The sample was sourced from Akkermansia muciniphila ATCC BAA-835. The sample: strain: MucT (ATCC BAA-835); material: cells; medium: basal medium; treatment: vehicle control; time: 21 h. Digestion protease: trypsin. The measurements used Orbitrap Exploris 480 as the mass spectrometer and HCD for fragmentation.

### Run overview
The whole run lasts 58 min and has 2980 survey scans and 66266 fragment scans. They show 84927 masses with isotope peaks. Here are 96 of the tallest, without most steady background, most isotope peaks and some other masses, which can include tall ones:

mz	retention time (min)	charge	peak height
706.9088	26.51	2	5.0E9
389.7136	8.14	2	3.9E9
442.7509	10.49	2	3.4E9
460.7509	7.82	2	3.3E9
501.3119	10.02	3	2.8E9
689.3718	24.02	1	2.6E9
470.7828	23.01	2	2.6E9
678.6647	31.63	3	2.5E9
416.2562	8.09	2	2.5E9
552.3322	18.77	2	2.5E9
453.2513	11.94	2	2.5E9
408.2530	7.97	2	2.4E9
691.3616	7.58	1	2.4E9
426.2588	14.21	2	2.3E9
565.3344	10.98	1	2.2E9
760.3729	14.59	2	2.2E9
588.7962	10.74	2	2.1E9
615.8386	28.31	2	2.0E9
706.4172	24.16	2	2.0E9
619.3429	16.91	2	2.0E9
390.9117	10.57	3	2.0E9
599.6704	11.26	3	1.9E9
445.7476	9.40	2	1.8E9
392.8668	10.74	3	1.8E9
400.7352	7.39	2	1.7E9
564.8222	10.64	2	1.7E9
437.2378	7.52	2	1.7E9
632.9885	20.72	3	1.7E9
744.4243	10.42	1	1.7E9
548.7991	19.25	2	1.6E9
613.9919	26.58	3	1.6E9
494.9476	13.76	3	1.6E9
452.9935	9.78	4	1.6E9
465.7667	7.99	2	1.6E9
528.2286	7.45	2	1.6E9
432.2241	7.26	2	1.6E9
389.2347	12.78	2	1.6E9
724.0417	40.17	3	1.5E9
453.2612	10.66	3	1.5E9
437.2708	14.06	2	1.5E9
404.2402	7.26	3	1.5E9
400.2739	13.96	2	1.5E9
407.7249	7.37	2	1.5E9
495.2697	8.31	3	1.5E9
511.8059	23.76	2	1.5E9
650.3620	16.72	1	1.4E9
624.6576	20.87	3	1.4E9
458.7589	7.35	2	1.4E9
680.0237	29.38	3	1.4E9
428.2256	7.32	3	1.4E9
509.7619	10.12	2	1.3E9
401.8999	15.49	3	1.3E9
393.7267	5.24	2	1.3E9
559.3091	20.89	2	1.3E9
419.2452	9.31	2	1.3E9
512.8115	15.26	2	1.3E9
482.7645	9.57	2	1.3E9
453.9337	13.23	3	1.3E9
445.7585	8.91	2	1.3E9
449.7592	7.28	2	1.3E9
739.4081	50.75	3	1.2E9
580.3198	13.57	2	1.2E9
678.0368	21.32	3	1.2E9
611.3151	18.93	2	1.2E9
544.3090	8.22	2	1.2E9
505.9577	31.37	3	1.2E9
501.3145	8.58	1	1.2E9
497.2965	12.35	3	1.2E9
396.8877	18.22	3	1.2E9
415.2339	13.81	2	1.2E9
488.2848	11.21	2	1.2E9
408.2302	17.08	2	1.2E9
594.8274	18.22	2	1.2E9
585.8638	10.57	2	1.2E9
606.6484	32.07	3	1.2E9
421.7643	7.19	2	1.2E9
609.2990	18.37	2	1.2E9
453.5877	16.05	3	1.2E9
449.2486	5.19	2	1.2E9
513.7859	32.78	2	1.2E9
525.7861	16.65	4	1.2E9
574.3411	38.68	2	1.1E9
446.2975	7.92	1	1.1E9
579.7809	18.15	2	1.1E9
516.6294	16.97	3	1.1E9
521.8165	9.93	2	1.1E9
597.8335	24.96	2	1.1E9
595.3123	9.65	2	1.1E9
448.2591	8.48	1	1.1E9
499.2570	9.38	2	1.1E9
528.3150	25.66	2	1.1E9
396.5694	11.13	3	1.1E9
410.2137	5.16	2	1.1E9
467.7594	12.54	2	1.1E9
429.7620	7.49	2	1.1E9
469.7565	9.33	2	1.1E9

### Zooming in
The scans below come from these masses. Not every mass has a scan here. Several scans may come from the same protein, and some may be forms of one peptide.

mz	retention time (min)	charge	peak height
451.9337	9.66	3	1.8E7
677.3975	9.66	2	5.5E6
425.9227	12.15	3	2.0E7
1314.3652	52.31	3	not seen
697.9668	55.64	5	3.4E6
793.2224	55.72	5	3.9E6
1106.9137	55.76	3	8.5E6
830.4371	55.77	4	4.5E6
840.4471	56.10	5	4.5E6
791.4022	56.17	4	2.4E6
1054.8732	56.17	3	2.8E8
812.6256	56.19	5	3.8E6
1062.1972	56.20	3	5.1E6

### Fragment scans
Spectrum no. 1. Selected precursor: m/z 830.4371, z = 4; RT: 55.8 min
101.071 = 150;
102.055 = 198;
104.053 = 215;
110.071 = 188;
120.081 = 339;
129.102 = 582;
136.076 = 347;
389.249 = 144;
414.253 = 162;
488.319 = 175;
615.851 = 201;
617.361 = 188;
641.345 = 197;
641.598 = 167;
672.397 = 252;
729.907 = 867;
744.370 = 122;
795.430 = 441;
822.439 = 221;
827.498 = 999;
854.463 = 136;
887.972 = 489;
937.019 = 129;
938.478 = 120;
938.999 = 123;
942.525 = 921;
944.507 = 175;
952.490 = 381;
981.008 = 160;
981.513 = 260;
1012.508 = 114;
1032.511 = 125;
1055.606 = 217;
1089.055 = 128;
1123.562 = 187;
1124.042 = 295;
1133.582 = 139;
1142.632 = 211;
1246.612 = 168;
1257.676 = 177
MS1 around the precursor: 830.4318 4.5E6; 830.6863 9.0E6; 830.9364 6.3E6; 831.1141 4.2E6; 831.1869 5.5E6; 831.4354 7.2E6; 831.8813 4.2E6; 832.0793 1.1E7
Ions assigned:
* 102.055 = immonium E
* 104.053 = immonium M
* 136.076 = immonium Y
* 389.249 = y3+
* 414.253 = y7++
* 488.319 = y4+
* 615.851 = b11++
* 617.361 = y5+
* 672.397 = b12++
* 729.907 = b13++
* 795.430 = b14++
* 822.439 = b15-NH3++
* 827.498 = y7+
* 887.972 = b16++
* 942.525 = y8+
* 952.490 = b17++
* 981.008 = b18++
* 981.513 = b18++ isotope
* 1055.606 = y9+
* 1123.562 = b21-H2O++
* 1124.042 = b21-NH3++
* 1142.632 = y10+
* 1246.612 = b23++
* 1257.676 = y11+
Rank 1: RSLAERIVYAAIDMANEGTDSIDPLEVITR (confidence 90%)
From: Small ribosomal subunit protein uS7 (rpsG, B2UMU3)

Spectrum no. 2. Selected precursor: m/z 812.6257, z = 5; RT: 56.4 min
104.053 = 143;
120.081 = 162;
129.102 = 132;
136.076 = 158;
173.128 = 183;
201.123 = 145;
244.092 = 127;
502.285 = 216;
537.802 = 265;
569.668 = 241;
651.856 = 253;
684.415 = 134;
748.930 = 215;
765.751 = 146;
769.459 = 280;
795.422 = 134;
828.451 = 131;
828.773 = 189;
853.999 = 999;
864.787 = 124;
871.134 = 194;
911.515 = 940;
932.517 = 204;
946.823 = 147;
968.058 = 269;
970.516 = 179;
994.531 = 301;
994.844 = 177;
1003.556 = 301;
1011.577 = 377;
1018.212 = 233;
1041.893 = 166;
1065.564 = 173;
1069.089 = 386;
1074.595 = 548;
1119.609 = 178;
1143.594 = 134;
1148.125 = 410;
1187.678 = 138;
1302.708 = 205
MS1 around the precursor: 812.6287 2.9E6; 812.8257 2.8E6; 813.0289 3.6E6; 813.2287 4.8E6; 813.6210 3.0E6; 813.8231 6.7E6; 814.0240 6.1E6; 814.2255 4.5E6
Ions assigned:
* 104.053 = immonium M
* 136.076 = immonium Y
* 173.128 = a2+
* 201.123 = b2+
* 244.092 = internal NE
* 502.285 = b9++
* 537.802 = b10++
* 569.668 = y15+++
* 651.856 = b12++
* 684.415 = y12++
* 748.930 = y13++
* 765.751 = y21+++
* 769.459 = b7+
* 853.999 = y15++
* 911.515 = y16++
* 932.517 = b8+
* 968.058 = y17++
* 1003.556 = b9+
* 1011.577 = y18++
* 1069.089 = y19++
* 1074.595 = b10+
* 1119.609 = y20++
* 1148.125 = y21++
* 1187.678 = b11+
* 1302.708 = b12+
Rank 1: SLAERIVYAAIDM[Oxidation]ANEGTDSIDPLEVITRAIENAKPR at M+1 (confidence 85%)
From: Small ribosomal subunit protein uS7 (rpsG, B2UMU3)

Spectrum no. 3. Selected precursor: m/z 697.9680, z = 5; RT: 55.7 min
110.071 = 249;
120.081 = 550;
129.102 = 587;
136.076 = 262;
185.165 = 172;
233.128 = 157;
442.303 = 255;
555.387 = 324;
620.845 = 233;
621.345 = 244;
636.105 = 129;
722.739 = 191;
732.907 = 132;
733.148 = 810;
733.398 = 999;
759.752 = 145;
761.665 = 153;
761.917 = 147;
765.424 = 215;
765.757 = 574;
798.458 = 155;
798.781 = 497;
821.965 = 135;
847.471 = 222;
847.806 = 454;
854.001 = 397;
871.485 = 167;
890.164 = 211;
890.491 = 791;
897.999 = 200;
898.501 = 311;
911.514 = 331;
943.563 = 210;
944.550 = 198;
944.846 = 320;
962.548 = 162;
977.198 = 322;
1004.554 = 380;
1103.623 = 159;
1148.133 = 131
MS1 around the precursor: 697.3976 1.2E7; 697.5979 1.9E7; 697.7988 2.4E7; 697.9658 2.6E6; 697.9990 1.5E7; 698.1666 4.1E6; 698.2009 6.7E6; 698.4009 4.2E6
Ions assigned:
* 136.076 = immonium Y
* 185.165 = a2+
* 765.757 = y21+++
* 854.001 = y15++
* 898.501 = y8+
* 911.514 = y16++
* 1148.133 = y21++
Rank 1: IVYAAIDMANEGTDSIDPLEVITRAIENAKPR (confidence 60%)
From: Small ribosomal subunit protein uS7 (rpsG, B2UMU3), if the peptide is right
Another precursor seems to contribute: VTKLLPYGAFVELEKGVEGLVHVSELSWVKR (5+), giving b4+ 442.303, b5+ 555.387, b9+ 943.563, y8+ 1004.554, y9+ 1103.623

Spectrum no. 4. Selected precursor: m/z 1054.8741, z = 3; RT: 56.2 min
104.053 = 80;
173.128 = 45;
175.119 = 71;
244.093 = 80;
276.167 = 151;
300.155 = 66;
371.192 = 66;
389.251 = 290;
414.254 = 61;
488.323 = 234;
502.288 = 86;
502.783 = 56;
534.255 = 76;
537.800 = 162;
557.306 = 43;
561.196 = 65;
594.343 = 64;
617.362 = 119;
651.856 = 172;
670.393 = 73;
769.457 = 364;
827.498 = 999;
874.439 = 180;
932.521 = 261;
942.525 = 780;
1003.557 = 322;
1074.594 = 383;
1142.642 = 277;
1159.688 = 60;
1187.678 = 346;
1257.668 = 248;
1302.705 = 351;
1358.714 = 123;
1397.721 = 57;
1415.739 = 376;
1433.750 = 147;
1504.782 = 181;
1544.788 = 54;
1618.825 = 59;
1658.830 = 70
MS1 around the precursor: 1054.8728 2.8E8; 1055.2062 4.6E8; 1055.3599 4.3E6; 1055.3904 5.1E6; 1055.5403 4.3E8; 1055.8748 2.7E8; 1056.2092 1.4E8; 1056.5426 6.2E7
Compared with scan 1, the neutral mass is about 156.12 Da lighter. Shared peaks include that scan's y3+, y4+, y5+, y7+, y7++, y8+, y10+ and y11+. Moved by the same mass, divided by the ion's charge: scan 1's b11++ to 537.800 (b10++ here), b12++ to 594.343 (b11++ here), b13++ to 651.856 (b12++ here), b17++ to 874.439 (b16++ here).
Ions assigned:
* 104.053 = immonium M
* 173.128 = a2+
* 175.119 = y1+
* 244.093 = internal NE
* 276.167 = y2+
* 300.155 = internal AID
* 371.192 = internal AAID
* 389.251 = y3+
* 414.254 = y7++
* 488.323 = y4+
* 537.800 = b10++
* 557.306 = b5+
* 594.343 = b11++
* 617.362 = y5+
* 651.856 = b12++
* 670.393 = b6+
* 769.457 = b7+
* 827.498 = y7+
* 874.439 = b16++
* 932.521 = b8+
* 942.525 = y8+
* 1003.557 = b9+
* 1074.594 = b10+
* 1142.642 = y10+
* 1159.688 = a11+
* 1187.678 = b11+
* 1257.668 = y11+
* 1302.705 = b12+
* 1358.714 = y12+
* 1397.721 = y13-H2O+
* 1415.739 = y13+
* 1433.750 = b13+
* 1504.782 = b14+
* 1544.788 = y14+
* 1618.825 = b15+
* 1658.830 = y15+
Rank 1: SLAERIVYAAIDMANEGTDSIDPLEVITR (confidence 99%)
From: Small ribosomal subunit protein uS7 (rpsG, B2UMU3)

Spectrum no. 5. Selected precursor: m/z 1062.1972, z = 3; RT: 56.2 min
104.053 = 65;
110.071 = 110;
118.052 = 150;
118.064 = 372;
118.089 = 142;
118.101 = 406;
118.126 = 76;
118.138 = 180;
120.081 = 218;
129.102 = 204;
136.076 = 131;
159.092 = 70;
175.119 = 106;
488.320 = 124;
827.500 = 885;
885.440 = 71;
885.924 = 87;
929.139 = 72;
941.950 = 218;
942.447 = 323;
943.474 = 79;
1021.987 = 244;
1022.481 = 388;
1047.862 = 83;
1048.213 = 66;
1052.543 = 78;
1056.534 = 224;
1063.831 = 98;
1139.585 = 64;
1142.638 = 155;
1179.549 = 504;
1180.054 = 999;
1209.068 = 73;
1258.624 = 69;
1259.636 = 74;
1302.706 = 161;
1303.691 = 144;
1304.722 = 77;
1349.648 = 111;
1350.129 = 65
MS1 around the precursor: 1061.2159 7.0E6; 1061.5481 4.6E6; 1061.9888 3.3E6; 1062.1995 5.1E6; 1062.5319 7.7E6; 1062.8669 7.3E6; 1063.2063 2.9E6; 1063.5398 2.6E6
Ions assigned:
* 104.053 = immonium M
* 136.076 = immonium Y
* 175.119 = y1+
* 488.320 = y4+
* 827.500 = y7+
* 941.950 = y17++
* 942.447 = y17++ isotope
* 1021.987 = b19++
* 1022.481 = b19++ isotope
* 1056.534 = p-NH3+++
* 1142.638 = y10+
* 1179.549 = b22++
* 1180.054 = b22++ isotope
* 1302.706 = b12+
Rank 1: SLAERIVYAAIDMANEGTDSIDPLEVITR plus a sodium ion in place of a proton (+21.982 Da), site not determined (confidence 40%)
From: Small ribosomal subunit protein uS7 (rpsG, B2UMU3), if the peptide is right

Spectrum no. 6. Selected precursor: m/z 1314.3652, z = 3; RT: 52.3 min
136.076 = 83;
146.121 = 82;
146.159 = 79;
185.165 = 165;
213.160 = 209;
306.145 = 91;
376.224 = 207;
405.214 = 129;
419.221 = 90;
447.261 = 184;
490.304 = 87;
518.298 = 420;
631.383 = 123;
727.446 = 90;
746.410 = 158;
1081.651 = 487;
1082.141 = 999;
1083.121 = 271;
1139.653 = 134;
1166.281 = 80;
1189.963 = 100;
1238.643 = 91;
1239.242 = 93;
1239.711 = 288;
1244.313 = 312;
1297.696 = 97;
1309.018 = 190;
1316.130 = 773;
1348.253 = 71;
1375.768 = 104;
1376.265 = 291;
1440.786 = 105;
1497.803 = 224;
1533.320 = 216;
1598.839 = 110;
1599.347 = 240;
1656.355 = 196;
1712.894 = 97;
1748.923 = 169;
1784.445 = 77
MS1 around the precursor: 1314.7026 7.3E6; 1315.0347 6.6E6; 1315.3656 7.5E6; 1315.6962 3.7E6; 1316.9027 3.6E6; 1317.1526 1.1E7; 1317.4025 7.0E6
Ions assigned:
* 136.076 = immonium Y
* 185.165 = a2+
* 213.160 = b2+
* 306.145 = internal YAA
* 376.224 = b3+
* 405.214 = internal VYAA
* 447.261 = b4+
* 490.304 = a5+
* 518.298 = b5+
* 631.383 = b6+
* 727.446 = y6+
* 746.410 = b7+
* 1375.768 = y25++
* 1376.265 = y25++ isotope
* 1656.355 = b31++
Rank 1: IVYAAIDMANEGTDSIDPLEVITRAIENAKPRVEVK (confidence 90%)
From: Small ribosomal subunit protein uS7 (rpsG, B2UMU3)

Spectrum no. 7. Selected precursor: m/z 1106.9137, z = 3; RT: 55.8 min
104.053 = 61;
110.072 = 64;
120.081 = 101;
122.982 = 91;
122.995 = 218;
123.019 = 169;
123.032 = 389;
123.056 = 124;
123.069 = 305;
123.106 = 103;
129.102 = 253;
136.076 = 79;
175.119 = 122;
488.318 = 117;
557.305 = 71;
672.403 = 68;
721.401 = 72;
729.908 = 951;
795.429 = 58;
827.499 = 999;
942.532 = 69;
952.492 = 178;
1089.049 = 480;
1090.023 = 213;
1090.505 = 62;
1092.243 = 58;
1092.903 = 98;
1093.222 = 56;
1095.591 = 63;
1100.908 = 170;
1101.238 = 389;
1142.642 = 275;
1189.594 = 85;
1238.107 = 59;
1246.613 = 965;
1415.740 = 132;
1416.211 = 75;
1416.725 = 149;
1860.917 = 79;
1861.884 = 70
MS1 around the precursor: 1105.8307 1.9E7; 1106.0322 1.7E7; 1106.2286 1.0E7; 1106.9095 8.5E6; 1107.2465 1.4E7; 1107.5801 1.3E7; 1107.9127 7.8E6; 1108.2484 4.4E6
Same neutral mass as scan 1, in a different charge state and at about the same time. Shared peaks include scan 1's b13++, b14++, b17++, b23++, y4+, y7+, y8+ and y10+.
Ions assigned:
* 104.053 = immonium M
* 136.076 = immonium Y
* 175.119 = y1+
* 488.318 = y4+
* 557.305 = b5+
* 672.403 = b12++
* 721.401 = b13-NH3++
* 729.908 = b13++
* 795.429 = b14++
* 827.499 = y7+
* 942.532 = y8+
* 952.492 = b17++
* 1089.049 = b20++
* 1100.908 = p-H2O+++
* 1101.238 = p-NH3+++
* 1142.642 = y10+
* 1238.107 = b23-NH3++
* 1246.613 = b23++
* 1415.740 = y13+
* 1416.211 = b26++
* 1860.917 = y17+
Rank 1: RSLAERIVYAAIDMANEGTDSIDPLEVITR (confidence 90%)
From: Small ribosomal subunit protein uS7 (rpsG, B2UMU3)

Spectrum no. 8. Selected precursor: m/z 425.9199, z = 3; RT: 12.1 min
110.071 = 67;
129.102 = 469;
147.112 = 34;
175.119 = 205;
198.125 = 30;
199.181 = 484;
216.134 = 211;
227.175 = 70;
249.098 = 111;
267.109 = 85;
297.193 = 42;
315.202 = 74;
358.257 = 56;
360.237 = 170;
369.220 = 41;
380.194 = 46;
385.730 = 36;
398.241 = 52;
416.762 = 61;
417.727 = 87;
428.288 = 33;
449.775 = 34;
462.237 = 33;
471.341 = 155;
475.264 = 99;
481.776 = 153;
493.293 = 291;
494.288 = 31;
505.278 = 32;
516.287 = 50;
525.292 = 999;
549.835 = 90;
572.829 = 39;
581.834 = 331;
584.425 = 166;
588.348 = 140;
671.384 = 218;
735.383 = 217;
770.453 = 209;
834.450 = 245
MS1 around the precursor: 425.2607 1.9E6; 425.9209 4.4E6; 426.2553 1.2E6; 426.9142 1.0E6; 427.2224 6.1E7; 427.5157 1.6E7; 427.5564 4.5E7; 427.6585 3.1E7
Ions assigned:
* 175.119 = y1+
* 198.125 = internal SK-H2O
* 199.181 = a2+
* 216.134 = internal SK
* 227.175 = b2+
* 297.193 = internal SKV-H2O
* 315.202 = internal SKV
* 360.237 = y3+
* 385.730 = y7-CH4SO++
* 417.727 = y7++
* 428.288 = internal ISKV
* 449.775 = y8-CH4SO++
* 462.237 = internal SKVM[Oxidation]
* 475.264 = y4+
* 481.776 = y8++
* 493.293 = y9-CH4SO++
* 516.287 = y9-H2O++
* 525.292 = y9++
* 549.835 = y10-CH4SO++
* 572.829 = y10-H2O++
* 581.834 = y10++
* 588.348 = y5+
* 671.384 = b6-NH3+
* 735.383 = y6+
* 770.453 = y7-CH4SO+
* 834.450 = y7+
Rank 1: LISKVM[Oxidation]LDGKR (confidence 99%)
From: Small ribosomal subunit protein uS7 (rpsG, B2UMU3)

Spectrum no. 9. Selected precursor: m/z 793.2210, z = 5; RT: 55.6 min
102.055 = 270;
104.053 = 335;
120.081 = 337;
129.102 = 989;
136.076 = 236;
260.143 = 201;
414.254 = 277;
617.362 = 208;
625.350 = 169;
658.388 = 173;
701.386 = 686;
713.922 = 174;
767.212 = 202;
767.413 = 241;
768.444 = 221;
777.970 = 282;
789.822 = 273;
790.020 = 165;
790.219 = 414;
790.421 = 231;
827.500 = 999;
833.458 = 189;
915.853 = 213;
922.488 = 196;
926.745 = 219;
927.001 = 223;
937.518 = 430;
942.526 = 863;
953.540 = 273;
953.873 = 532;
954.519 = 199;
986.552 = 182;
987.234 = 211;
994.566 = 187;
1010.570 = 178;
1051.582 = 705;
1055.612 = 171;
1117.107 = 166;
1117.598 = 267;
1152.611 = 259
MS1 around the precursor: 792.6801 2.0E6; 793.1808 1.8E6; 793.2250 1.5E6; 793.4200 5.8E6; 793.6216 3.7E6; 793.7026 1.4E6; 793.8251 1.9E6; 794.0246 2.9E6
Compared with scan 1, the neutral mass is about 643.35 Da heavier. Shared peaks include that scan's y5+, y7+, y7++, y8+ and y9+. Shifted by that mass, divided by the ion's charge: scan 1's b11++ to 937.518 (b17++ here), b13++ to 1051.582 (b19++ here), b14++ to 1117.107 (b20++ here).
Ions assigned:
* 102.055 = immonium E
* 104.053 = immonium M
* 136.076 = immonium Y
* 414.254 = y7++
* 617.362 = y5+
* 625.350 = b17+++
* 701.386 = b19+++
* 827.500 = y7+
* 937.518 = b17++
* 942.526 = y8+
* 1051.582 = b19++
* 1055.612 = y9+
* 1117.107 = b20++
* 1152.611 = b21++
Rank 1: VMLDGKRSLAERIVYAAIDMANEGTDSIDPLEVITR (confidence 60%)
From: Small ribosomal subunit protein uS7 (rpsG, B2UMU3), if the peptide is right

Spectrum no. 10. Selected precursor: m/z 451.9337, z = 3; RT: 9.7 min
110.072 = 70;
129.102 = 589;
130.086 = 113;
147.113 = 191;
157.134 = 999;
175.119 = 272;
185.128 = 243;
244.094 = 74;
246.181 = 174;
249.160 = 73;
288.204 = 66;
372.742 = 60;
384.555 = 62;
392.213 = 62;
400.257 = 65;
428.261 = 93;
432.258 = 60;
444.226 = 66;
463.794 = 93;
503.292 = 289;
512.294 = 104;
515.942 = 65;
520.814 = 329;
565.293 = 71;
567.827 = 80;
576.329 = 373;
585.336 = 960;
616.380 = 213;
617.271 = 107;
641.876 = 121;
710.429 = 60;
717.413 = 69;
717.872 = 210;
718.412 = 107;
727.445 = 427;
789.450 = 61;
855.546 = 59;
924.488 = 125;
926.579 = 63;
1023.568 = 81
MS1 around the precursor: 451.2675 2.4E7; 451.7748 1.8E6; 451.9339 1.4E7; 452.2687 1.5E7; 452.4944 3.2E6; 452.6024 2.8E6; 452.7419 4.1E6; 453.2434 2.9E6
Ions assigned:
* 129.102 = y1-H2O+
* 130.086 = y1-NH3+
* 147.113 = y1+
* 157.134 = a2+
* 185.128 = b2+
* 244.094 = internal EN
* 246.181 = y2+
* 463.794 = y8++
* 520.814 = y9++
* 576.329 = y10-H2O++
* 585.336 = y10++
* 641.876 = y11++
* 727.445 = y6+
* 855.546 = y7+
* 926.579 = y8+
Rank 1: AIENAKPRVEVK (confidence 99%)
From: Small ribosomal subunit protein uS7 (rpsG, B2UMU3)
Another precursor seems to contribute: TGKIAIGSR (2+), giving y1+ 175.119, b4+ 400.257, y4+ 432.258, y5+ 503.292, y6+ 616.380

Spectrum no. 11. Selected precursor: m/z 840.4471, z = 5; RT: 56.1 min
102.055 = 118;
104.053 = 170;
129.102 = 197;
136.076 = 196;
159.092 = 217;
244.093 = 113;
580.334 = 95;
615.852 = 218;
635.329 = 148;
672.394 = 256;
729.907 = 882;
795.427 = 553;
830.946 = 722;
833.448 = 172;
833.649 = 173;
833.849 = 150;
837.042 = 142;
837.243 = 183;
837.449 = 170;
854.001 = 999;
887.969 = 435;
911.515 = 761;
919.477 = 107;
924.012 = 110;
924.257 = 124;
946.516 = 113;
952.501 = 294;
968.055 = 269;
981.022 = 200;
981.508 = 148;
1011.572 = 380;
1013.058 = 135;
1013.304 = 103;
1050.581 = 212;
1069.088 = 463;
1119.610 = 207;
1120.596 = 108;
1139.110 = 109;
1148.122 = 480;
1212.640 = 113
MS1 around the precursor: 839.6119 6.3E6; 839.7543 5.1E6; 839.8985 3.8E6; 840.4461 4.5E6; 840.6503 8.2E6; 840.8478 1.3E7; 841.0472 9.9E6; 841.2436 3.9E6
Against scan 1, this peptide measures about 879.48 Da heavier. The peaks in common include scan 1's b11++, b12++, b13++, b14++ and b16++. Moved by the same mass, divided by the ion's charge: that scan's y7++ to 854.001 (y15++ here).
Ions assigned:
* 102.055 = immonium E
* 104.053 = immonium M
* 136.076 = immonium Y
* 244.093 = internal NE
* 580.334 = b10++
* 615.852 = b11++
* 635.329 = b17+++
* 672.394 = b12++
* 729.907 = b13++
* 795.427 = b14++
* 830.946 = b15++
* 837.042 = p-NH3^5
* 837.243 = p-NH3^5 isotope
* 837.449 = p-NH3^5 2nd isotope
* 854.001 = y15++
* 887.969 = b16++
* 911.515 = y16++
* 968.055 = y17++
* 1011.572 = y18++
* 1069.088 = y19++
* 1119.610 = y20++
* 1139.110 = y21-H2O++
* 1148.122 = y21++
* 1212.640 = y22++
Rank 1: RSLAERIVYAAIDMANEGTDSIDPLEVITRAIENAKPR (confidence 90%)
From: Small ribosomal subunit protein uS7 (rpsG, B2UMU3)

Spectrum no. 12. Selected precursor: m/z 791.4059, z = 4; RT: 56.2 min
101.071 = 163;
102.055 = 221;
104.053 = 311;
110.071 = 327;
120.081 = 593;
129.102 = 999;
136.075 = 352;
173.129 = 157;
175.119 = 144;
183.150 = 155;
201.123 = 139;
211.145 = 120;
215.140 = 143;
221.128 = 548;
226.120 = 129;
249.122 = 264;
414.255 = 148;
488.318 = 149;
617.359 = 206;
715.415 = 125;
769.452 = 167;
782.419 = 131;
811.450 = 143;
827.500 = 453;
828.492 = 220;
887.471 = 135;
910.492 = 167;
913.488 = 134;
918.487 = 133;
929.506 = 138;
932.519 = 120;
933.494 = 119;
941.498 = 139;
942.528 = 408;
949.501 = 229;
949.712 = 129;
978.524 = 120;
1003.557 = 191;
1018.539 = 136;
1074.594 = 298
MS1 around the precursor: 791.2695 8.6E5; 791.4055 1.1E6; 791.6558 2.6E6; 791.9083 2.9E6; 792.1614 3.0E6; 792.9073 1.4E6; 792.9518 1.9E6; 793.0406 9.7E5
The same neutral mass as scan 4, in a different charge state and at about the same time. The peaks in common include scan 4's b9+, b10+, y1+, y4+, y5+, y7+, y7++ and y8+.
Ions assigned:
* 102.055 = immonium E
* 104.053 = immonium M
* 136.075 = immonium Y
* 173.129 = a2+
* 175.119 = y1+
* 201.123 = b2+
* 414.255 = y7++
* 488.318 = y4+
* 617.359 = y5+
* 769.452 = b7+
* 827.500 = y7+
* 932.519 = b8+
* 942.528 = y8+
* 1003.557 = b9+
* 1074.594 = b10+
Rank 1: SLAERIVYAAIDMANEGTDSIDPLEVITR (confidence 90%)
From: Small ribosomal subunit protein uS7 (rpsG, B2UMU3)

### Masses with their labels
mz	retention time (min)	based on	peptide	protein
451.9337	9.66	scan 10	AIENAKPRVEVK	rpsG
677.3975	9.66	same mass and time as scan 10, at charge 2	AIENAKPRVEVK	rpsG
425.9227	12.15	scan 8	LISKVM[Oxidation]LDGKR	rpsG
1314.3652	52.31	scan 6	IVYAAIDMANEGTDSIDPLEVITRAIENAKPRVEVK	rpsG
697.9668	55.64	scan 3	IVYAAIDMANEGTDSIDPLEVITRAIENAKPR (uncertain)	rpsG, if the peptide is right
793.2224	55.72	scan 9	VMLDGKRSLAERIVYAAIDMANEGTDSIDPLEVITR (uncertain)	rpsG, if the peptide is right
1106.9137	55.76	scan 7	RSLAERIVYAAIDMANEGTDSIDPLEVITR	rpsG
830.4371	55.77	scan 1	RSLAERIVYAAIDMANEGTDSIDPLEVITR	rpsG
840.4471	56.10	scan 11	RSLAERIVYAAIDMANEGTDSIDPLEVITRAIENAKPR	rpsG
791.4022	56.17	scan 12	SLAERIVYAAIDMANEGTDSIDPLEVITR	rpsG
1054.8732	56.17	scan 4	SLAERIVYAAIDMANEGTDSIDPLEVITR	rpsG
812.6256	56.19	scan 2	SLAERIVYAAIDM[Oxidation]ANEGTDSIDPLEVITRAIENAKPR at M+1	rpsG
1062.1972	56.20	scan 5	SLAERIVYAAIDMANEGTDSIDPLEVITR + a sodium ion in place of a proton (+21.982 Da) (site open) (only a guess)	rpsG, if the peptide is right

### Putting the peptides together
- Scans 1, 2, 4, 6, 7, 8, 10, 11 and 12: 7 peptides of Small ribosomal subunit protein uS7 (rpsG, B2UMU3). These scans cover residues 26-77 of its 157 residues. Scans 3, 5 and 9 may belong here too.